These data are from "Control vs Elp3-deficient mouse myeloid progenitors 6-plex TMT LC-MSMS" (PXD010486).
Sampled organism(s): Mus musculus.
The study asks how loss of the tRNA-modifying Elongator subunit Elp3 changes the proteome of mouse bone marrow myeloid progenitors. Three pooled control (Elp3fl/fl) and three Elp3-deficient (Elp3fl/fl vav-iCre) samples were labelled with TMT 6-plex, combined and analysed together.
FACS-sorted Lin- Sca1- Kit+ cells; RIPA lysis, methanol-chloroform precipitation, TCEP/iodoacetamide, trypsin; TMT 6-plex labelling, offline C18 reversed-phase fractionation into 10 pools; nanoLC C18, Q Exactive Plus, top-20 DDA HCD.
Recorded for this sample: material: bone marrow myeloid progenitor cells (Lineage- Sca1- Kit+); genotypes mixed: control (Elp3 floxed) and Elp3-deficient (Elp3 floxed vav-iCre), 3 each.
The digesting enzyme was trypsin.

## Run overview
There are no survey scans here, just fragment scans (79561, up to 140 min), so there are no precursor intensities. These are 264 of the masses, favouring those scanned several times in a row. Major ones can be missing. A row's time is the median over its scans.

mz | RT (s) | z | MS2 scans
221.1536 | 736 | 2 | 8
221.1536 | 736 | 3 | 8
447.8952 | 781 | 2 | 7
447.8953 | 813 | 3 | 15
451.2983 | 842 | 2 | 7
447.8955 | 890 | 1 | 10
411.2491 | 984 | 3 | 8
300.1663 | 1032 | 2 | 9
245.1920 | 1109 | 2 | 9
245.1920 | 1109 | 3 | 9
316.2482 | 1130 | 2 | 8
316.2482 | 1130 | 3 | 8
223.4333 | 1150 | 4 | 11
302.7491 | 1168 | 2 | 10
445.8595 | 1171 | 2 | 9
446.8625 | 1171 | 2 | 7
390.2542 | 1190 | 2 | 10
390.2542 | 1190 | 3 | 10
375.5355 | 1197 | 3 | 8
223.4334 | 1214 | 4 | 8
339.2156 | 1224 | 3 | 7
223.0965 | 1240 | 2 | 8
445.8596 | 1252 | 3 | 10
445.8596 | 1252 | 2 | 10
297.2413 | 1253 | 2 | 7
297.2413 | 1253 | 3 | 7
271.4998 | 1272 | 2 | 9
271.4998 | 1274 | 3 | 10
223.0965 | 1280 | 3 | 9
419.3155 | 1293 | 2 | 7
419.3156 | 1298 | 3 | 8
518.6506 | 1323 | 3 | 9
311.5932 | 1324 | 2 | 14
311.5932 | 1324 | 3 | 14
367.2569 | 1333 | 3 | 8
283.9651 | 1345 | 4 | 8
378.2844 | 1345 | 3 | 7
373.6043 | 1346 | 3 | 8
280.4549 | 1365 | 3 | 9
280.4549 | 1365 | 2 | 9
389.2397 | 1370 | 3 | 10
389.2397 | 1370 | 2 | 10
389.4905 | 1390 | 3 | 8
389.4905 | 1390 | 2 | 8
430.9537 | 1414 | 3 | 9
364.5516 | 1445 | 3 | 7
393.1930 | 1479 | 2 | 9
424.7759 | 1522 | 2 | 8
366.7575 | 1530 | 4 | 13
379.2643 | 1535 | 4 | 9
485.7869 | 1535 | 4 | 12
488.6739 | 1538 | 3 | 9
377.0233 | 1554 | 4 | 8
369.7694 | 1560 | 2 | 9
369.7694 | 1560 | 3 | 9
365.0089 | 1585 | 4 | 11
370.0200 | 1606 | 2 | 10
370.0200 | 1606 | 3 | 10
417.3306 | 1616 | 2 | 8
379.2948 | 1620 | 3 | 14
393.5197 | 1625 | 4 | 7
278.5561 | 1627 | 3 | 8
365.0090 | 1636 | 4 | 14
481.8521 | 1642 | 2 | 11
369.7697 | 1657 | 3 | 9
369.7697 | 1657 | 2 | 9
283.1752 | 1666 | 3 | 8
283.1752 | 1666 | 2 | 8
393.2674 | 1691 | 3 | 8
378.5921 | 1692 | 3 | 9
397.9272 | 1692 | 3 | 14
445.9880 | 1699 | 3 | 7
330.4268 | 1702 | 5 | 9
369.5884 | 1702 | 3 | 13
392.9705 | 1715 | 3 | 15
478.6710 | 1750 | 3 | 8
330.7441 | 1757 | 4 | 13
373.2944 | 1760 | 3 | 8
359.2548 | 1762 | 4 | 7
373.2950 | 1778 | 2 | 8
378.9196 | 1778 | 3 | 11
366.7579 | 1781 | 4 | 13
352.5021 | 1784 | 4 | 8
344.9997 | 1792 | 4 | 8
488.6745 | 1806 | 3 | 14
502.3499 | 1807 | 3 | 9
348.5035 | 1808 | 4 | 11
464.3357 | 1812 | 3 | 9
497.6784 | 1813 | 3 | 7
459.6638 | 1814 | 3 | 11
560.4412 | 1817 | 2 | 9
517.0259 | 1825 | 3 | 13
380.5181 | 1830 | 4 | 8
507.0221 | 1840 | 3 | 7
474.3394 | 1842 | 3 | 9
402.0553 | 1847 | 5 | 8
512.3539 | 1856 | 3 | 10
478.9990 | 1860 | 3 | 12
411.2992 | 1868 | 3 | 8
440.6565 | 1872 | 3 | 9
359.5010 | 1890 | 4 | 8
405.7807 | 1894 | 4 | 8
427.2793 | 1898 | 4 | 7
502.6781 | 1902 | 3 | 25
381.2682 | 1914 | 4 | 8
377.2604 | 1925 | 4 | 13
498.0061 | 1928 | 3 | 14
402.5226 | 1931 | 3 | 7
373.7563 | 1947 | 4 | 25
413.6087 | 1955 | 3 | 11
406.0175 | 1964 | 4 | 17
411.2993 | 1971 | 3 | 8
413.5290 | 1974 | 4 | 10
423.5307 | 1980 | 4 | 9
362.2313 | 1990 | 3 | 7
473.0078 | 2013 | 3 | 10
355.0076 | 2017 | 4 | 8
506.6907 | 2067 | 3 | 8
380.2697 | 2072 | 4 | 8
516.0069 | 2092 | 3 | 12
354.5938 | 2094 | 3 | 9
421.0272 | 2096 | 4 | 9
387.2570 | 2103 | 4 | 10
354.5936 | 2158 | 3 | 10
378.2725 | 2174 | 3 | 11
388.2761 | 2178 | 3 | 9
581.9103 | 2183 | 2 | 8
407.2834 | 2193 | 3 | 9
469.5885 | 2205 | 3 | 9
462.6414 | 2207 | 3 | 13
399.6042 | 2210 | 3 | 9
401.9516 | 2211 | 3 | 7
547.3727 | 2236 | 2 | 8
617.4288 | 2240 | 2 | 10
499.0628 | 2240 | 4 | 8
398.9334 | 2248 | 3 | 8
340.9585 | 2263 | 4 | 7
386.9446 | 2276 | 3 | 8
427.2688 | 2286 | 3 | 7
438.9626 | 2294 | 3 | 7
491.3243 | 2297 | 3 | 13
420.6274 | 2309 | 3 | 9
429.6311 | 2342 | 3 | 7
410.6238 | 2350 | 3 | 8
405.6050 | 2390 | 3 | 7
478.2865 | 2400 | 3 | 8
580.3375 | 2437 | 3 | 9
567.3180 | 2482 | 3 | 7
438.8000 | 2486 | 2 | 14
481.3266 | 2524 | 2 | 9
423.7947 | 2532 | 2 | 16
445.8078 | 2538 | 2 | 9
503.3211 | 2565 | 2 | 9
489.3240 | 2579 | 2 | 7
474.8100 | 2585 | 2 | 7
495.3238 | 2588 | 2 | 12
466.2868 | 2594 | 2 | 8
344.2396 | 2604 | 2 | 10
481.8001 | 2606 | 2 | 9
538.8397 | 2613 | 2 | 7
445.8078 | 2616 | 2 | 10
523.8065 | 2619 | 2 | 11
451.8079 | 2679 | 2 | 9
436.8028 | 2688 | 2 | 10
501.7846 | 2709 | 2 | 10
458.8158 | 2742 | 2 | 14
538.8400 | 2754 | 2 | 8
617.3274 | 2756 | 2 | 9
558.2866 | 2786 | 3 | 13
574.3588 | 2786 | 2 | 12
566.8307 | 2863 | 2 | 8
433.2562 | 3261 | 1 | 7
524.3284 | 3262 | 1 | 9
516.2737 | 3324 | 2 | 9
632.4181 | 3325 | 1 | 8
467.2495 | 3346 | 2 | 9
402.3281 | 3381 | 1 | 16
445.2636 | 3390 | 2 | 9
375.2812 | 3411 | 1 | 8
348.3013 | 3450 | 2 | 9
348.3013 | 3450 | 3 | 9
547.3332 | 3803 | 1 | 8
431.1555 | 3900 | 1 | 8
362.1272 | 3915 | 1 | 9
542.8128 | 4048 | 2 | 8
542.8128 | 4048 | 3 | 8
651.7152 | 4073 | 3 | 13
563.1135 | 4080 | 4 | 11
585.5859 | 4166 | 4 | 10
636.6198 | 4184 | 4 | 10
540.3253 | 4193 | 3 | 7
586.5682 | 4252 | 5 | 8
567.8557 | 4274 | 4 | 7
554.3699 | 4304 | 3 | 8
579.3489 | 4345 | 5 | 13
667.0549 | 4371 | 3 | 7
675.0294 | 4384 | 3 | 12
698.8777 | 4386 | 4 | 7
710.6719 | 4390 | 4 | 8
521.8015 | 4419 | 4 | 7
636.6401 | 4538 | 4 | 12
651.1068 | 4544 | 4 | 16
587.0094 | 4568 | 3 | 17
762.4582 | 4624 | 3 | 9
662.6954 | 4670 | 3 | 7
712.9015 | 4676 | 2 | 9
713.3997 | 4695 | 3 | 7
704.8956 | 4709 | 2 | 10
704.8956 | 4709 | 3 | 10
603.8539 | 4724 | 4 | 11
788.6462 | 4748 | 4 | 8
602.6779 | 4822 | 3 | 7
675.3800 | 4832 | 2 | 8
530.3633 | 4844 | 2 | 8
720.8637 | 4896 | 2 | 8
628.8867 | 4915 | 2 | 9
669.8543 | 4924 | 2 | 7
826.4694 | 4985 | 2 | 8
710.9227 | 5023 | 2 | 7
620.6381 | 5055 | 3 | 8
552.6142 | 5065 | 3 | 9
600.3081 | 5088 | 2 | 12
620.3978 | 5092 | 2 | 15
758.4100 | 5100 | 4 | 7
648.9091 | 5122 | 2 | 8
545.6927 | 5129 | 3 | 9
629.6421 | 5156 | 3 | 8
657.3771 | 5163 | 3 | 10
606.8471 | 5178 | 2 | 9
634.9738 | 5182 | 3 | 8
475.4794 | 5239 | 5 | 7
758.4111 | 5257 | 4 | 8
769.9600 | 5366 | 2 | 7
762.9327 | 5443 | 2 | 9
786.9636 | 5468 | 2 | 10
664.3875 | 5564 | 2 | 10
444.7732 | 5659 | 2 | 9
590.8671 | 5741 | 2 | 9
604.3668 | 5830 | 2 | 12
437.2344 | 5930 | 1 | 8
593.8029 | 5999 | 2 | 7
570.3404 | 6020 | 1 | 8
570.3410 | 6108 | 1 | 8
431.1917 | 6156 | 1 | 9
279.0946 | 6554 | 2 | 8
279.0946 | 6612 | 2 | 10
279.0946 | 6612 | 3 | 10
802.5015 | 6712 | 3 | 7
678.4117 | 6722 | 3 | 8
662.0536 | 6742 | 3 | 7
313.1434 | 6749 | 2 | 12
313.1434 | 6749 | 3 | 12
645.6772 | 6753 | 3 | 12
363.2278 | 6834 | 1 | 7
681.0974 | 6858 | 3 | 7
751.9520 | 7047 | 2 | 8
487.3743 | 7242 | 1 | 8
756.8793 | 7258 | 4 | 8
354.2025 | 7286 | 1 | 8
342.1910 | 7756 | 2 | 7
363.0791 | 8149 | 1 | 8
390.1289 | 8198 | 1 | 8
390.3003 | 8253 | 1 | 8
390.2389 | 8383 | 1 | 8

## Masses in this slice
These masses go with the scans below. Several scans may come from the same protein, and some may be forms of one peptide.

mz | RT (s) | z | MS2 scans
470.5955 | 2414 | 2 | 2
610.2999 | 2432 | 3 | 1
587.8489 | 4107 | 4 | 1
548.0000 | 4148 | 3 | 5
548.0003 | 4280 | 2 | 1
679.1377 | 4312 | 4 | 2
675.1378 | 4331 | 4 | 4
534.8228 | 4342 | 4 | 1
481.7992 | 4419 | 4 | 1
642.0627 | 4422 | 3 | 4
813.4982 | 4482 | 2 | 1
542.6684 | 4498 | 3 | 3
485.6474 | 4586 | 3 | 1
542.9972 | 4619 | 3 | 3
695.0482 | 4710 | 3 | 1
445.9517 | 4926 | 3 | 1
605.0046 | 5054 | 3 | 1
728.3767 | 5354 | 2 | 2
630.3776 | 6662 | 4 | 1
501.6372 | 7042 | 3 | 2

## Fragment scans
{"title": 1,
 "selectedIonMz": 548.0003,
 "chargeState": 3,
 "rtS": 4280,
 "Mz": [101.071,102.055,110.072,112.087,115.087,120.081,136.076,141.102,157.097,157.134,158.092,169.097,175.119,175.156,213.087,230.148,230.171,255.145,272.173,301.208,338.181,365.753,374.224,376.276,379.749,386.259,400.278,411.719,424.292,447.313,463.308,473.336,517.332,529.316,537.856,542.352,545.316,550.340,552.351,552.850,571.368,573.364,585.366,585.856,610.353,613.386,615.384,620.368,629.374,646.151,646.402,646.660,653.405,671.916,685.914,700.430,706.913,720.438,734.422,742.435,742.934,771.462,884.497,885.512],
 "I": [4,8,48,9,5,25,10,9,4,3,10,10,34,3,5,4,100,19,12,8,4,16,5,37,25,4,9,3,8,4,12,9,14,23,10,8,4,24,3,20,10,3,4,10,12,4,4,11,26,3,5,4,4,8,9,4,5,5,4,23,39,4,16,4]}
Candidate sequences: {"[+229.1629]-GNK[+229.1629]P[+15.9949]WISLPR": 0.60, "[+229.1629]-GNK[+229.1629]PW[+15.9949]ISLPR": 0.15}
The fragments leave the site open.
Labelled peaks for the first candidate:
* 112.087 = imm. R-NH3
* 158.092 = y1-NH3
* 175.119 = y1
* 230.171 = tag ion
* 255.145 = y2-NH3
* 272.173 = y2
* 379.749 = b3 2+
* 529.316 = b5 2+
* 585.366 = y5
* 585.856 = b6 2+
* 620.368 = b7-H2O 2+
* 629.374 = b7 2+
* 685.914 = b8 2+
* 771.462 = y6
* 884.497 = y7

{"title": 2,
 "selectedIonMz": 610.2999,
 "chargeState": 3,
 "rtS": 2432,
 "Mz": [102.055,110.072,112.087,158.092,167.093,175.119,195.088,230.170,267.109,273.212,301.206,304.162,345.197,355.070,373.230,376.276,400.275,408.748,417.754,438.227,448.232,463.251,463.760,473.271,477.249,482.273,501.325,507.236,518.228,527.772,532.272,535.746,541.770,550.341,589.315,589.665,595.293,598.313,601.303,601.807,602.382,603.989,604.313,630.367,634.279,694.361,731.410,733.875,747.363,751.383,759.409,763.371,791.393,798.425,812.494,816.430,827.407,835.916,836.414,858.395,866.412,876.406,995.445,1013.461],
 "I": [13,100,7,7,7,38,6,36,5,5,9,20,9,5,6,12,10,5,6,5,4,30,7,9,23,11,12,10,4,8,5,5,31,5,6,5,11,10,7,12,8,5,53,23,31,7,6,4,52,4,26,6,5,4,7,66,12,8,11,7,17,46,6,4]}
Candidate sequences: {"[+229.1629]-AVTEQ[+0.9840]GHELSNEER": 0.99}
Labelled peaks:
* 102.055 = imm. E
* 110.072 = imm. H
* 112.087 = imm. R-NH3
* 158.092 = y1-NH3
* 167.093 = int(GH-CO)
* 175.119 = y1
* 195.088 = int(GH)
* 230.170 = tag ion
* 267.109 = int(HE)
* 273.212 = a1
* 301.206 = b1
* 304.162 = y2
* 400.275 = b2
* 477.249 = b7 2+
* 501.325 = b3
* 507.236 = y8 2+
* 535.746 = y9 2+
* 541.770 = b8 2+
* 598.313 = b9 2+
* 630.367 = b4
* 634.279 = y5
* 731.410 = a5
* 747.363 = y6
* 759.409 = b5
* 763.371 = b12 2+
* 798.425 = b6-H2O
* 816.430 = b6
* 858.395 = y7-H2O
* 876.406 = y7
* 1013.461 = y8

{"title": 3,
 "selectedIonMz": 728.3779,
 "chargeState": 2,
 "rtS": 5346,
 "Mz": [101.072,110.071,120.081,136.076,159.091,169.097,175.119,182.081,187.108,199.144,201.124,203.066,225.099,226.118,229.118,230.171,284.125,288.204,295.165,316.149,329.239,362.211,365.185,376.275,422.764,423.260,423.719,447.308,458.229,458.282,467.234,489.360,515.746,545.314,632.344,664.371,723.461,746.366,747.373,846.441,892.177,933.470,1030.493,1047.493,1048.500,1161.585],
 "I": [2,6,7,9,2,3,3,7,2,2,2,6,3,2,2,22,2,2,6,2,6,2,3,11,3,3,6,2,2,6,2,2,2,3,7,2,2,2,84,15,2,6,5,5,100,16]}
Candidate sequences: {"[+229.1629]-VESSDVSDLLY": 0.99}
Labelled peaks:
* 136.076 = imm. Y
* 169.097 = int(VS-H2O)
* 182.081 = y1
* 187.108 = int(VS)
* 201.124 = int(DL-CO)
* 203.066 = int(SD)
* 229.118 = int(DL)
* 230.171 = tag ion
* 295.165 = y2
* 316.149 = int(SDL)
* 329.239 = b1
* 458.282 = b2
* 545.314 = b3
* 632.344 = b4
* 747.373 = b5
* 846.441 = b6
* 933.470 = b7
* 1030.493 = b8-H2O
* 1048.500 = b8
* 1161.585 = b9

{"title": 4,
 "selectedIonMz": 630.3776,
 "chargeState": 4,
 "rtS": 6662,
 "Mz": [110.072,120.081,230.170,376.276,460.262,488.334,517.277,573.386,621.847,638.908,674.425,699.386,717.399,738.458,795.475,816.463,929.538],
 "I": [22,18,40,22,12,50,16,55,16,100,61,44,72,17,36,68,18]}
Candidate sequences: {"[+229.1629]-TEGLSVLNQAMAVIK[+229.1629]EK[+229.1629]": 0.99}
Labelled peaks:
* 230.170 = tag ion
* 376.276 = y1
* 460.262 = b2
* 488.334 = y4 2+
* 517.277 = b3
* 573.386 = y6 2+
* 638.908 = y7 2+
* 674.425 = y8 2+
* 699.386 = b5-H2O
* 717.399 = b5
* 738.458 = y9 2+
* 795.475 = y10 2+
* 816.463 = b6
* 929.538 = b7

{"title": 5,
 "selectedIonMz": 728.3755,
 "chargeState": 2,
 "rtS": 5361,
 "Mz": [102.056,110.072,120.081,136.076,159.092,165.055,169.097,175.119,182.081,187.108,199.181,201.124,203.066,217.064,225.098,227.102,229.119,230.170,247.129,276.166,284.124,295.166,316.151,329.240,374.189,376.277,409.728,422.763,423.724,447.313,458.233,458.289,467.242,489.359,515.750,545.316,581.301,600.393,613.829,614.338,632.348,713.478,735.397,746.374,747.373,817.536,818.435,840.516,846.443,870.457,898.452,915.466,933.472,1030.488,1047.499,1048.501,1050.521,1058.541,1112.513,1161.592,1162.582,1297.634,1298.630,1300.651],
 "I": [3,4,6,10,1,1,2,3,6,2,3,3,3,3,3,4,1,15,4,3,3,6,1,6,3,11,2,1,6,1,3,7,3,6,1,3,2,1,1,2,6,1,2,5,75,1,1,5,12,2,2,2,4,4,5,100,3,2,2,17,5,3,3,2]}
The same precursor as scan 3 and at about the same time. Recurring here: scan 3's b4, b5, b6, b7, b8, b9, y1 and y2.
Candidate sequences: {"[+229.1629]-VESSDVSDLLY": 0.99}
Labelled peaks:
* 102.056 = imm. E
* 136.076 = imm. Y
* 169.097 = int(VS-H2O)
* 182.081 = y1
* 187.108 = int(VS)
* 201.124 = int(DL-CO)
* 203.066 = int(SD)
* 229.119 = int(DL)
* 230.170 = tag ion
* 295.166 = y2
* 316.151 = int(SDL)
* 329.240 = b1
* 545.316 = b3
* 614.338 = b4-H2O
* 632.348 = b4
* 747.373 = b5
* 846.443 = b6
* 915.466 = b7-H2O
* 933.472 = b7
* 1030.488 = b8-H2O
* 1048.501 = b8
* 1161.592 = b9

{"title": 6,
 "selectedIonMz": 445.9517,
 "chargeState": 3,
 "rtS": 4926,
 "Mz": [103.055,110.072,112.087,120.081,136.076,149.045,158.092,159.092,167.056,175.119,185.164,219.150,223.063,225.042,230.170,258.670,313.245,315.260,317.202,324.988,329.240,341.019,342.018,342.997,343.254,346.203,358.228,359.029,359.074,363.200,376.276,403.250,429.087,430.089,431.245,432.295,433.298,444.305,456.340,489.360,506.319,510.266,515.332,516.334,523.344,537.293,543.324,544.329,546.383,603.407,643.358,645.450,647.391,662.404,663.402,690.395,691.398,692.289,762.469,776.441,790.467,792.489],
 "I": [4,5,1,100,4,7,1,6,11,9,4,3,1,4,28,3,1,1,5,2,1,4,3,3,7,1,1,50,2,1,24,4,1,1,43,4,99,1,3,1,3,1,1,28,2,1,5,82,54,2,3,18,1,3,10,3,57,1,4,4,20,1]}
Candidate sequences: {"[+229.1629]-SNIFVIGK[+229.1629]": 0.99}
Labelled peaks:
* 120.081 = imm. F
* 230.170 = tag ion
* 317.202 = b1
* 376.276 = y1
* 403.250 = a2
* 431.245 = b2
* 433.298 = y2
* 516.334 = a3
* 544.329 = b3
* 546.383 = y3
* 645.450 = y4
* 663.402 = a4
* 691.398 = b4
* 762.469 = a5
* 790.467 = b5

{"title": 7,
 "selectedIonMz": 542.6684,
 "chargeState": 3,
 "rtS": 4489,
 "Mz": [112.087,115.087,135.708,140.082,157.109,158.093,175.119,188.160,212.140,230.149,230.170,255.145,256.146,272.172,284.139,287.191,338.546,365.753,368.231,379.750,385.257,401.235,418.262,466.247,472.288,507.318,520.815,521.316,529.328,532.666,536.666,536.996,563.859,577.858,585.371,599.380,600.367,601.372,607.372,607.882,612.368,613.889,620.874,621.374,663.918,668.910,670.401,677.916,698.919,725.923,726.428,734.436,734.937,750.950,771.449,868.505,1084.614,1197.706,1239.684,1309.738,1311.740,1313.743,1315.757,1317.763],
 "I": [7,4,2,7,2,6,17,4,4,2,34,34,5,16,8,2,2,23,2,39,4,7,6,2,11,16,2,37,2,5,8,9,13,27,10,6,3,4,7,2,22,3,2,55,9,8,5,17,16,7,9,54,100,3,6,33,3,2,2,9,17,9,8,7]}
Candidate sequences: {"[+229.1629]-GNK[+229.1629]PWISLPR": 0.99}
Labelled peaks:
* 112.087 = imm. R-NH3
* 157.109 = y1-H2O
* 158.093 = y1-NH3
* 175.119 = y1
* 230.170 = tag ion
* 255.145 = y2-NH3
* 256.146 = int(PW-CO)
* 272.172 = y2
* 284.139 = int(PW)
* 287.191 = b1
* 368.231 = y3-NH3
* 379.750 = b3 2+
* 385.257 = y3
* 401.235 = b2
* 472.288 = y4
* 521.316 = b5 2+
* 536.666 = p-H2O 3+
* 536.996 = p-NH3 3+
* 577.858 = b6 2+
* 585.371 = y5
* 612.368 = b7-H2O 2+
* 621.374 = b7 2+
* 668.910 = b8-H2O 2+
* 670.401 = y9 2+
* 677.916 = b8 2+
* 771.449 = y6
* 868.505 = y7

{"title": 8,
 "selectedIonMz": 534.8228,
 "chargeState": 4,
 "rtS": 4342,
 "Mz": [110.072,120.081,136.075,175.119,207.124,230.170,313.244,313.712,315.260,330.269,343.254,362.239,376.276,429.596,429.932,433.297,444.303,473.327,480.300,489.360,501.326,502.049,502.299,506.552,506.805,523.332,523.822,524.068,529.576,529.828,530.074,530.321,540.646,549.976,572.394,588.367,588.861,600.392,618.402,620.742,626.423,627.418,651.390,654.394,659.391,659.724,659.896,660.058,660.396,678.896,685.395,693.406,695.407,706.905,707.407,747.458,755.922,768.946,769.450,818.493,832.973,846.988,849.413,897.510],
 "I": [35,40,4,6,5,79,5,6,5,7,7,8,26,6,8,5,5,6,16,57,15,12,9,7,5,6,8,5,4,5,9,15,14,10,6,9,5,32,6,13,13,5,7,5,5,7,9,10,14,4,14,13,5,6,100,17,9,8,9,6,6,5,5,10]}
Candidate sequences: {"[+229.1629]-LTGVFAPRPSTGPHK[+229.1629]L": 0.99}
Labelled peaks:
* 110.072 = imm. H
* 120.081 = imm. F
* 230.170 = tag ion
* 313.712 = y3 2+
* 315.260 = a1
* 343.254 = b1
* 362.239 = y4 2+
* 444.303 = b2
* 473.327 = a3
* 489.360 = y2
* 501.326 = b3
* 530.321 = p-H2O 4+
* 549.976 = b14 3+
* 572.394 = a4
* 600.392 = b4
* 626.423 = y3
* 659.896 = y10 2+
* 660.396 = y10 2+ isotope
* 678.896 = b11 2+
* 695.407 = y11 2+
* 707.407 = b12 2+
* 747.458 = b5
* 768.946 = y12 2+
* 769.450 = y12 2+ isotope
* 818.493 = b6
* 846.988 = y14 2+
* 897.510 = y15 2+

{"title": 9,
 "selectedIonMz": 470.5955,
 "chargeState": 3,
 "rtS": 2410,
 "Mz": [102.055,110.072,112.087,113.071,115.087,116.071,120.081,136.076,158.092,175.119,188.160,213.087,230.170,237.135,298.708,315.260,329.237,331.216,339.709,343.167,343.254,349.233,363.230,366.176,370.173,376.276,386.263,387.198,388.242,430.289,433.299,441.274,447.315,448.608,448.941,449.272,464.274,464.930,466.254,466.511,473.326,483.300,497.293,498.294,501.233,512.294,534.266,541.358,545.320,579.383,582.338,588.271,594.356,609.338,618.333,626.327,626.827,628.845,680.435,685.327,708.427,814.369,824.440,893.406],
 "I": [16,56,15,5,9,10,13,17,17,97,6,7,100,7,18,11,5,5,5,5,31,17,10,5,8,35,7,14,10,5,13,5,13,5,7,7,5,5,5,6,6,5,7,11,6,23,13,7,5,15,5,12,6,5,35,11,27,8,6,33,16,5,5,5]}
Candidate sequences: {"[+229.1629]-LPREPSNPDR": 0.99}
Labelled peaks:
* 102.055 = imm. E
* 112.087 = imm. R-NH3
* 158.092 = y1-NH3
* 175.119 = y1
* 213.087 = int(PD)
* 230.170 = tag ion
* 298.708 = b3 2+
* 315.260 = a1
* 343.167 = y6 2+
* 343.254 = b1
* 363.230 = b4 2+
* 370.173 = y3-NH3
* 387.198 = y3
* 512.294 = b7 2+
* 534.266 = y9 2+
* 579.383 = b3-NH3
* 588.271 = y5
* 618.333 = b9 2+
* 685.327 = y6
* 708.427 = b4-NH3
* 814.369 = y7

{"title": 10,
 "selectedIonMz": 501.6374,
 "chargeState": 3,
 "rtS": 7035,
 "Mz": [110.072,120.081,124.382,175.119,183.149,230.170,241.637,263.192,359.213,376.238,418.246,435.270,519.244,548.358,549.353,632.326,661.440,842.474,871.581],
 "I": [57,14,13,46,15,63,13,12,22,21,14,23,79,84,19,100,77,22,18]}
Candidate sequences: {"[+229.1629]-EC[+57.0215]LPLIIFLR": 0.99}
Labelled peaks:
* 120.081 = imm. F
* 175.119 = y1
* 230.170 = tag ion
* 359.213 = b1
* 418.246 = y3-NH3
* 435.270 = y3
* 519.244 = b2
* 548.358 = y4
* 632.326 = b3
* 661.440 = y5
* 842.474 = b5
* 871.581 = y7

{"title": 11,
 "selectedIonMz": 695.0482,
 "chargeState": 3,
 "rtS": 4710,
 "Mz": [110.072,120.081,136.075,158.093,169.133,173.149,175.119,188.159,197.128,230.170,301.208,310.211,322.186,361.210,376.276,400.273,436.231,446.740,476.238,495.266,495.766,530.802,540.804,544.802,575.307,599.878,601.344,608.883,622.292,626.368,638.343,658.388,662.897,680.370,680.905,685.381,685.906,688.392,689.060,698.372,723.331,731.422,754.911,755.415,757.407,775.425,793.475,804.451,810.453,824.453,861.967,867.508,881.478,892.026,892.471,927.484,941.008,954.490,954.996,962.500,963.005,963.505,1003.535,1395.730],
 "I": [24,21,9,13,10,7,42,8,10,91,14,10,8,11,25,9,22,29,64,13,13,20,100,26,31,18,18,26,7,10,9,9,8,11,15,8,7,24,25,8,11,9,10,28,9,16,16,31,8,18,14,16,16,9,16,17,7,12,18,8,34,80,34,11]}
Candidate sequences: {"[+229.1629]-MDVISIDK[+229.1629]TGENFR": 0.99}
Labelled peaks:
* 120.081 = imm. F
* 158.093 = y1-NH3
* 175.119 = y1
* 230.170 = tag ion
* 322.186 = y2
* 361.210 = b1
* 436.231 = y3
* 476.238 = b2
* 540.804 = y7 2+
* 575.307 = b3
* 622.292 = y5
* 680.905 = b8 2+
* 688.392 = b4
* 698.372 = y10 2+
* 723.331 = y6
* 731.422 = b9 2+
* 754.911 = y11 2+
* 757.407 = b5-H2O
* 775.425 = b5
* 804.451 = y12 2+
* 824.453 = b11 2+
* 861.967 = y13 2+
* 881.478 = b12 2+
* 1003.535 = b7
* 1395.730 = y10

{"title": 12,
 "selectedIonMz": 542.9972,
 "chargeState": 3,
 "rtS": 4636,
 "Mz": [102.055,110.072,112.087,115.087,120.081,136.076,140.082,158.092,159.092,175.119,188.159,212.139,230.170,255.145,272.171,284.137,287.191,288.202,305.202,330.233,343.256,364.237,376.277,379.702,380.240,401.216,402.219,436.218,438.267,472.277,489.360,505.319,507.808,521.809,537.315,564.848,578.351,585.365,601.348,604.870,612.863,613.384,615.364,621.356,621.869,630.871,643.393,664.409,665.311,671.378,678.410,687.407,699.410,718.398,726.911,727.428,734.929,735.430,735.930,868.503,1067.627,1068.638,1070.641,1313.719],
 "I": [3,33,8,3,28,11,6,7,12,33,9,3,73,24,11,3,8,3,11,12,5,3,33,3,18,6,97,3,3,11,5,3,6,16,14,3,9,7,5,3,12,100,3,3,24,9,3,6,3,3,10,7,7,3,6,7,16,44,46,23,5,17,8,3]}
Against scan 7, this peptide measures about 0.99 Da heavier. Shared peaks include that scan's b1, y1, y2, y5 and y7. Moved by the same mass, divided by the ion's charge: scan 7's b2 to 402.219, b3 2+ to 380.240, b5 2+ to 521.809, b6 2+ to 578.351, b7 2+ to 621.869.
Candidate sequences: {"[+229.1629]-GN[+0.9840]K[+229.1629]PWISLPR": 0.99}
Labelled peaks:
* 112.087 = imm. R-NH3
* 158.092 = y1-NH3
* 159.092 = imm. W
* 175.119 = y1
* 230.170 = tag ion
* 255.145 = y2-NH3
* 272.171 = y2
* 284.137 = int(PW)
* 287.191 = b1
* 380.240 = b3 2+
* 402.219 = b2
* 521.809 = b5 2+
* 537.315 = p-NH3 3+
* 578.351 = b6 2+
* 585.365 = y5
* 604.870 = y8-NH3 2+
* 612.863 = b7-H2O 2+
* 613.384 = y8 2+
* 621.869 = b7 2+
* 678.410 = b8 2+
* 868.503 = y7

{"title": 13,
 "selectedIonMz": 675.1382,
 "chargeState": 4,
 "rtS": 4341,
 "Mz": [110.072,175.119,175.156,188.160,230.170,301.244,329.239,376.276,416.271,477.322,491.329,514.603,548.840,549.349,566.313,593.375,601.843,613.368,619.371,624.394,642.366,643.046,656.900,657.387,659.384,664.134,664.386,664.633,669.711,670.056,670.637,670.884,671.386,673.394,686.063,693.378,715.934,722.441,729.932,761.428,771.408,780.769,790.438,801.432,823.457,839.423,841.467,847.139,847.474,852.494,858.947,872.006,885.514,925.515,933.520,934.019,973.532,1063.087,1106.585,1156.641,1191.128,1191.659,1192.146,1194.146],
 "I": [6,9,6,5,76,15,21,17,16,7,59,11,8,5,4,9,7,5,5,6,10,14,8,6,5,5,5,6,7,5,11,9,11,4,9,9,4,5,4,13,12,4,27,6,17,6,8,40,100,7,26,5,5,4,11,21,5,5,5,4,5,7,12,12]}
Candidate sequences: {"[+229.1629]-VSPEEAIK[+229.1629]C[+57.0215]EDK[+229.1629]FTK[+229.1629]": 0.99}
Labelled peaks:
* 230.170 = tag ion
* 301.244 = a1
* 329.239 = b1
* 376.276 = y1
* 416.271 = b2
* 477.322 = y2
* 491.329 = y4 2+
* 548.840 = y5 2+
* 613.368 = y6 2+
* 619.371 = y9 3+
* 624.394 = y3
* 642.366 = b4
* 643.046 = y10 3+
* 656.900 = b8 2+
* 670.637 = p-H2O 4+
* 670.884 = p-NH3 4+
* 686.063 = y11 3+
* 693.378 = y7 2+
* 761.428 = y13 3+
* 771.408 = b5
* 790.438 = y14 3+
* 801.432 = b10 2+
* 858.947 = b11 2+
* 872.006 = y8 2+

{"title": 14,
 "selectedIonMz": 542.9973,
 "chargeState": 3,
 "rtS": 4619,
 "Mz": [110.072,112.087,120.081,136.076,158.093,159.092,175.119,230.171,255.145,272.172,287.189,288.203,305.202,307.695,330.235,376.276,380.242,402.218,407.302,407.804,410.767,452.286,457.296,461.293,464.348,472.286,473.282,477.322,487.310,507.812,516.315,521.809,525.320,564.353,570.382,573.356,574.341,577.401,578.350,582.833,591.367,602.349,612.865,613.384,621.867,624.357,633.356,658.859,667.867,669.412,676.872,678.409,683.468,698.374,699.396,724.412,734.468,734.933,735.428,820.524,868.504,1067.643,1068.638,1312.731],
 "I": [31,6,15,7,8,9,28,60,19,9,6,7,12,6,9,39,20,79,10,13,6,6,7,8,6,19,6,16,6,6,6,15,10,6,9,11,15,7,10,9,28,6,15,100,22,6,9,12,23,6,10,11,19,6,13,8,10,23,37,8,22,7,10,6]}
Same precursor as scan 12 and at about the same time. Shared peaks include that scan's b5 2+, b6 2+, b7 2+, b8 2+, y1, y2, y7 and y8 2+.
Candidate sequences: {"[+229.1629]-GN[+0.9840]K[+229.1629]PWISLPR": 0.99}
Labelled peaks:
* 112.087 = imm. R-NH3
* 158.093 = y1-NH3
* 159.092 = imm. W
* 175.119 = y1
* 230.171 = tag ion
* 255.145 = y2-NH3
* 272.172 = y2
* 287.189 = b1
* 380.242 = b3 2+
* 402.218 = b2
* 472.286 = y4
* 521.809 = b5 2+
* 578.350 = b6 2+
* 612.865 = b7-H2O 2+
* 613.384 = y8 2+
* 621.867 = b7 2+
* 678.409 = b8 2+
* 868.504 = y7

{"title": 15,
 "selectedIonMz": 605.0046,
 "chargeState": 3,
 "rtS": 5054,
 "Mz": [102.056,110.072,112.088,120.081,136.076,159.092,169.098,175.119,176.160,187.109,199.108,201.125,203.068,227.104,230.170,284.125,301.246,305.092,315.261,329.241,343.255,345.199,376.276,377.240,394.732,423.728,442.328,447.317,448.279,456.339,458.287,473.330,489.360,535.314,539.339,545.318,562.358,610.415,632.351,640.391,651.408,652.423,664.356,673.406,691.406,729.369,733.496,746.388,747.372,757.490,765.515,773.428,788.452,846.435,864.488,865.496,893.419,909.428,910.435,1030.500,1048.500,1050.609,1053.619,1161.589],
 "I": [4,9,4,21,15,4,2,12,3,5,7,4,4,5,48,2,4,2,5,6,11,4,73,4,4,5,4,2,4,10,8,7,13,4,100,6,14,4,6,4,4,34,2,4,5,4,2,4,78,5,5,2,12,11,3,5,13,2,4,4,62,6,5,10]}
Relative to scan 3, the neutral mass is about 357.25 Da heavier. Shared peaks include that scan's b1, b2, b3, b4, b5, b6, b8 and b9. Moved by the same mass: that scan's y1 to 539.339 (y2 here), y2 to 652.423 (y3 here).
Candidate sequences: {"[+229.1629]-VESSDVSDLLYK[+229.1629]": 0.99}
Labelled peaks:
* 102.056 = imm. E
* 136.076 = imm. Y
* 169.098 = int(VS-H2O)
* 187.109 = int(VS)
* 203.068 = int(SD)
* 230.170 = tag ion
* 301.246 = a1
* 329.241 = b1
* 376.276 = y1
* 458.287 = b2
* 539.339 = y2
* 545.318 = b3
* 632.351 = b4
* 652.423 = y3
* 729.369 = b5-H2O
* 747.372 = b5
* 765.515 = y4
* 846.435 = b6
* 1030.500 = b8-H2O
* 1048.500 = b8
* 1161.589 = b9

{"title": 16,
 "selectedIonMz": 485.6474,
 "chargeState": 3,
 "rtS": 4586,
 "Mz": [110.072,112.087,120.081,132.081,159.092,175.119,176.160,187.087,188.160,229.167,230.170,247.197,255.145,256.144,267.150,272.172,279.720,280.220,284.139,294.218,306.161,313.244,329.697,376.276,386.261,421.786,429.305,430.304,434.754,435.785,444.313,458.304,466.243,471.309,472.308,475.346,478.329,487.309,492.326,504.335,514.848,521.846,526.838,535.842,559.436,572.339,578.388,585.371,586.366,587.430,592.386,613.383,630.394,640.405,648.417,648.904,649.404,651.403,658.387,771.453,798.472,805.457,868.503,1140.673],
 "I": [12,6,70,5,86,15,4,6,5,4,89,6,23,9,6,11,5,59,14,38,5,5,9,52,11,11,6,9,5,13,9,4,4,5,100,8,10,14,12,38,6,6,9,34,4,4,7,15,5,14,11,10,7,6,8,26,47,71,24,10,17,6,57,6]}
Relative to scan 7, this peptide measures about 171.06 Da lighter. The peaks in common include scan 7's y1, y2, y5, y6 and y7. Moved by the same mass, divided by the ion's charge: that scan's b3 2+ to 294.218 (b1 2+ here), b5 2+ to 435.785 (b3 2+ here), b6 2+ to 492.326 (b4 2+ here), b7 2+ to 535.842 (b5 2+ here), b8 2+ to 592.386 (b6 2+ here).
Candidate sequences: {"[+229.1629]-K[+229.1629]PWISLPR": 0.99}
Labelled peaks:
* 112.087 = imm. R-NH3
* 159.092 = imm. W
* 175.119 = y1
* 230.170 = tag ion
* 255.145 = y2-NH3
* 272.172 = y2
* 294.218 = b1 2+
* 434.754 = y7 2+
* 435.785 = b3 2+
* 492.326 = b4 2+
* 526.838 = b5-H2O 2+
* 535.842 = b5 2+
* 559.436 = a1
* 585.371 = y5
* 587.430 = b1
* 592.386 = b6 2+
* 771.453 = y6
* 868.503 = y7

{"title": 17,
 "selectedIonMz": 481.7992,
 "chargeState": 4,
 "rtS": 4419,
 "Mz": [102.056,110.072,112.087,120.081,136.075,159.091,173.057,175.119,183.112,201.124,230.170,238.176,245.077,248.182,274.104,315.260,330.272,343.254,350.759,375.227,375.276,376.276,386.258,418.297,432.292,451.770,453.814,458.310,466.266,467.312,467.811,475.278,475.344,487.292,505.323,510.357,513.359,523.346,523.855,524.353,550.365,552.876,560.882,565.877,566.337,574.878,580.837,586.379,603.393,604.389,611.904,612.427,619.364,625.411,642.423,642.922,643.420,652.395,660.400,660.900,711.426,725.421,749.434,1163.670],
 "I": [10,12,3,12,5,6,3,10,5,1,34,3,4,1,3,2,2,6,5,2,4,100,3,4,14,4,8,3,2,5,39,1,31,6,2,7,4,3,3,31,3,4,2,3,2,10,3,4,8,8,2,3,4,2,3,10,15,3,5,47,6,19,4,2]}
Candidate sequences: {"[+229.1629]-LK[+229.1629]YALTGDEVK[+229.1629]": 0.99}
Labelled peaks:
* 102.056 = imm. E
* 136.075 = imm. Y
* 173.057 = int(GD)
* 230.170 = tag ion
* 238.176 = y2 2+
* 245.077 = int(DE)
* 274.104 = int(TGD)
* 315.260 = a1
* 343.254 = b1
* 350.759 = b2 2+
* 376.276 = y1
* 432.292 = b3 2+
* 467.811 = b4 2+
* 475.344 = y2
* 524.353 = b5 2+
* 565.877 = b6-H2O 2+
* 574.878 = b6 2+
* 586.379 = y3-H2O
* 603.393 = b7 2+
* 604.389 = y3
* 652.395 = b8-NH3 2+
* 660.900 = b8 2+
* 725.421 = b9 2+

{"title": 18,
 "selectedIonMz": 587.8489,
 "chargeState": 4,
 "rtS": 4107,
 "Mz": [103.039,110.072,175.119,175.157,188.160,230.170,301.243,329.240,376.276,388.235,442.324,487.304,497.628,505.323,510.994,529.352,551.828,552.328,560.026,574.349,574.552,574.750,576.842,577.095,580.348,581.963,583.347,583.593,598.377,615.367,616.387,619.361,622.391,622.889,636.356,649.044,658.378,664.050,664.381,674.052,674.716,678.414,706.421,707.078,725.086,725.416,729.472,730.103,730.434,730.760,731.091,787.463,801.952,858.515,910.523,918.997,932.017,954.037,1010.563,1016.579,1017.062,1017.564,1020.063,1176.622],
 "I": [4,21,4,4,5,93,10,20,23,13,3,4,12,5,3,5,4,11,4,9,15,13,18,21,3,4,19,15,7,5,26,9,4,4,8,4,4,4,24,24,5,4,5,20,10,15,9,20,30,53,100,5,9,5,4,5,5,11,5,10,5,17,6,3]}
Candidate sequences: {"[+229.1629]-VISSIEQK[+229.1629]TERNEK[+229.1629]": 0.99}
Labelled peaks:
* 230.170 = tag ion
* 301.243 = a1
* 329.240 = b1
* 376.276 = y1
* 388.235 = y4 2+
* 442.324 = b2
* 487.304 = y2-H2O
* 497.628 = y8 3+
* 505.323 = y2
* 529.352 = b3
* 583.347 = p-H2O 4+
* 583.593 = p-NH3 4+
* 598.377 = b4-H2O
* 615.367 = b12 3+
* 616.387 = b4
* 619.361 = y3
* 636.356 = y12 3+
* 658.378 = b13 3+
* 674.052 = y13 3+
* 729.472 = b5
* 787.463 = b10 2+
* 801.952 = y9-NH3 2+
* 858.515 = b6
* 910.523 = y11 2+
* 954.037 = y12 2+
* 1010.563 = y13 2+

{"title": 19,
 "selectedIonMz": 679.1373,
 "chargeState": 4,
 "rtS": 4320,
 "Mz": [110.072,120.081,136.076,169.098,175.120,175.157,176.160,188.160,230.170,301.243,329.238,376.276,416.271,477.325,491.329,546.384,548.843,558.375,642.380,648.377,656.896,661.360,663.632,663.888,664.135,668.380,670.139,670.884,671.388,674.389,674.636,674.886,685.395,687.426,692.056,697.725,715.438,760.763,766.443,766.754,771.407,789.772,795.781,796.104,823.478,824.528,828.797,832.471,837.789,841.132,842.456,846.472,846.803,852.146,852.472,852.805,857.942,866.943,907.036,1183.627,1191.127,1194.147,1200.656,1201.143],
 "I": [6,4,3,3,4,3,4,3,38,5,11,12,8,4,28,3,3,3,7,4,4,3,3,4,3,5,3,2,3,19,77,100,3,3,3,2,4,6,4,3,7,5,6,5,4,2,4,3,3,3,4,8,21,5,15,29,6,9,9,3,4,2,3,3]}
Candidate sequences: not identified

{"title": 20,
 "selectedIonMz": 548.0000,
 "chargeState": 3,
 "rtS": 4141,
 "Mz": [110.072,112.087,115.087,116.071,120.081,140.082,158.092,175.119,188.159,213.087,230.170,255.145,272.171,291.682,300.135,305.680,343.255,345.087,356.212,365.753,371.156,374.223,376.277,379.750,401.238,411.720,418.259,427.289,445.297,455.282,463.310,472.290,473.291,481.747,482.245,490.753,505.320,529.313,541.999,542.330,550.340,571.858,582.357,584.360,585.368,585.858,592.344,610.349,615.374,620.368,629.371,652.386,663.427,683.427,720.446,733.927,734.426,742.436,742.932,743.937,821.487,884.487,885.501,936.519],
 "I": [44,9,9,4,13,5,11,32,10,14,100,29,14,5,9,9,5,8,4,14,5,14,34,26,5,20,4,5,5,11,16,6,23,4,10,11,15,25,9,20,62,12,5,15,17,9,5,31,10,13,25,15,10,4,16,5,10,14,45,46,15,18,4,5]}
Candidate sequences: {"[+229.1629]-GNK[+229.1629]PW[+15.9949]ISLPR": 0.40, "[+229.1629]-GNK[+229.1629]P[+15.9949]WISLPR": 0.35}
The fragments leave the site open.
Labelled peaks for the first candidate:
* 112.087 = imm. R-NH3
* 158.092 = y1-NH3
* 175.119 = y1
* 230.170 = tag ion
* 255.145 = y2-NH3
* 272.171 = y2
* 379.750 = b3 2+
* 401.238 = b2
* 472.290 = y4
* 529.313 = b5 2+
* 541.999 = p-H2O 3+
* 542.330 = p-NH3 3+
* 585.368 = y5
* 585.858 = b6 2+
* 620.368 = b7-H2O 2+
* 629.371 = b7 2+
* 734.426 = b9 2+
* 884.487 = y7

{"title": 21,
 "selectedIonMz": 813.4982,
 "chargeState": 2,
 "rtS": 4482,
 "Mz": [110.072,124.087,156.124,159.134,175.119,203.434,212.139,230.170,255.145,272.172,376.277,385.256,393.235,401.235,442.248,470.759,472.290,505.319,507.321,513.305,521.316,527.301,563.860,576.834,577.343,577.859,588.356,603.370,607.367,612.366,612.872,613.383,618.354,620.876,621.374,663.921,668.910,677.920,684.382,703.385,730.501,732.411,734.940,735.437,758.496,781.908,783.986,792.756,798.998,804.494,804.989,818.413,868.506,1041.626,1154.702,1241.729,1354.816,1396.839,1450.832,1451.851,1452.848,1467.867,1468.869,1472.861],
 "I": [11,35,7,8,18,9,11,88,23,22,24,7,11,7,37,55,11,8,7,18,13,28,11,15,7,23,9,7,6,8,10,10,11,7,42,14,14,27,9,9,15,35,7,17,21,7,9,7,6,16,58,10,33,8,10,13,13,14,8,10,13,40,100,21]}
The same neutral mass as scan 7, at another charge and at about the same time. The peaks in common include scan 7's b6 2+, b7 2+, b8 2+, y1, y2, y3, y4 and y7.
Candidate sequences: {"[+229.1629]-GNK[+229.1629]PWISLPR": 0.99}
Labelled peaks:
* 175.119 = y1
* 230.170 = tag ion
* 255.145 = y2-NH3
* 272.172 = y2
* 385.256 = y3
* 401.235 = b2
* 472.290 = y4
* 521.316 = b5 2+
* 577.859 = b6 2+
* 612.366 = b7-H2O 2+
* 612.872 = b7-H2O 2+ isotope
* 613.383 = y8 2+
* 621.374 = b7 2+
* 668.910 = b8-H2O 2+
* 677.920 = b8 2+
* 730.501 = a3
* 758.496 = b3
* 804.494 = p-H2O 2+
* 804.989 = p-NH3 2+
* 868.506 = y7
* 1041.626 = b5
* 1154.702 = b6
* 1354.816 = b8

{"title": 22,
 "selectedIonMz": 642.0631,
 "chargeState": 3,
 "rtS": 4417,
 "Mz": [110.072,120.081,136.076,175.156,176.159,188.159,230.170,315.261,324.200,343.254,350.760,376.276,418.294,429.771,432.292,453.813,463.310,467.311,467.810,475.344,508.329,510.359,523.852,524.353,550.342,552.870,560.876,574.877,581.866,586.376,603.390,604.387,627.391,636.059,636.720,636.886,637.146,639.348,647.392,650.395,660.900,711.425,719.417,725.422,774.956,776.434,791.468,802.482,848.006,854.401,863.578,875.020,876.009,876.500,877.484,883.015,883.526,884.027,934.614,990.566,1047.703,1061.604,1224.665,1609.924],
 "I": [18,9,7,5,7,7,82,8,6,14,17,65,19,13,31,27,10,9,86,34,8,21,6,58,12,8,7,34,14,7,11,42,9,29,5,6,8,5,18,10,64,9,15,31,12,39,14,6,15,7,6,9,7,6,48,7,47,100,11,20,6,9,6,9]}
Same neutral mass as scan 17, at another charge and at about the same time. Shared peaks include that scan's b5 2+, b6 2+, b7 2+, b8 2+, b9 2+, y1, y2 and y3.
Candidate sequences: {"[+229.1629]-LK[+229.1629]YALTGDEVK[+229.1629]": 0.99}
Labelled peaks:
* 136.076 = imm. Y
* 230.170 = tag ion
* 315.261 = a1
* 343.254 = b1
* 350.760 = b2 2+
* 376.276 = y1
* 432.292 = b3 2+
* 467.810 = b4 2+
* 475.344 = y2
* 524.353 = b5 2+
* 574.877 = b6 2+
* 586.376 = y3-H2O
* 603.390 = b7 2+
* 604.387 = y3
* 636.059 = p-H2O 3+
* 660.900 = b8 2+
* 719.417 = y4
* 725.422 = b9 2+
* 774.956 = b10 2+
* 776.434 = y5
* 791.468 = y10 2+
* 863.578 = b3
* 877.484 = y6
* 934.614 = b4
* 990.566 = y7
* 1047.703 = b5
* 1061.604 = y8
* 1224.665 = y9

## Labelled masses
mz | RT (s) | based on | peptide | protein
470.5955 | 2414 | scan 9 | [+229.1629]-LPREPSNPDR | Eif4b
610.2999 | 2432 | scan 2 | [+229.1629]-AVTEQ[+0.9840]GHELSNEER | Ywhab
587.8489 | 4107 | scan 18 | [+229.1629]-VISSIEQK[+229.1629]TERNEK[+229.1629] | Ywhab
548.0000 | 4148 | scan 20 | [+229.1629]-GNK[+229.1629]PW[+15.9949]ISLPR (only a guess) | Rps4x, if the peptide is right
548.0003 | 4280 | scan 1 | [+229.1629]-GNK[+229.1629]P[+15.9949]WISLPR (uncertain) | Rps4x, if the peptide is right
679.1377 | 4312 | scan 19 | unassigned | -
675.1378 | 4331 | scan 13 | [+229.1629]-VSPEEAIK[+229.1629]C[+57.0215]EDK[+229.1629]FTK[+229.1629] | Eif2s1
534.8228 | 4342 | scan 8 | [+229.1629]-LTGVFAPRPSTGPHK[+229.1629]L | Rps4x
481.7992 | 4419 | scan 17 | [+229.1629]-LK[+229.1629]YALTGDEVK[+229.1629] | Rps4x
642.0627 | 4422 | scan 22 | [+229.1629]-LK[+229.1629]YALTGDEVK[+229.1629] | Rps4x
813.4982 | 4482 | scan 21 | [+229.1629]-GNK[+229.1629]PWISLPR | Rps4x
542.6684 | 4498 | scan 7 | [+229.1629]-GNK[+229.1629]PWISLPR | Rps4x
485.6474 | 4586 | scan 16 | [+229.1629]-K[+229.1629]PWISLPR | Rps4x
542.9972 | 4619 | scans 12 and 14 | [+229.1629]-GN[+0.9840]K[+229.1629]PWISLPR | Rps4x
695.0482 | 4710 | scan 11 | [+229.1629]-MDVISIDK[+229.1629]TGENFR | Rps4x
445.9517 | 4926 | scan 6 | [+229.1629]-SNIFVIGK[+229.1629] | Rps4x
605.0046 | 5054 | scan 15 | [+229.1629]-VESSDVSDLLYK[+229.1629] | Psmb8
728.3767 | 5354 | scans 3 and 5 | [+229.1629]-VESSDVSDLLY | Psmb8
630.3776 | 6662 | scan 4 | [+229.1629]-TEGLSVLNQAMAVIK[+229.1629]EK[+229.1629] | Eif2s1
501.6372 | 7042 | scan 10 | [+229.1629]-EC[+57.0215]LPLIIFLR | Rps4x

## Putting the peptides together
- Scans 2 and 18: 2 peptides of 14-3-3 protein beta/alpha (Ywhab, Q9CQV8). These scans cover residues 30-43 and 63-76 of its 246 residues.
- Scans 3, 5 and 15: 2 peptides of Proteasome subunit beta type-8 (Psmb8, P28063). These scans cover residues 259-270 of its 276 residues.
- Scans 4 and 13: 2 peptides of Eukaryotic translation initiation factor 2 subunit 1 (Eif2s1, Q6ZWX6). These scans cover residues 90-104 and 245-261 of its 315 residues.
- Scans 6, 7, 8, 10, 11, 12, 14, 16, 17, 21 and 22: 7 peptides of Small ribosomal subunit protein eS4 (Rps4x, P62702). These scans cover residues 23-38, 40-49, 52-62, 87-100 and 223-240 of its 263 residues. Scans 1 and 20 may belong here too.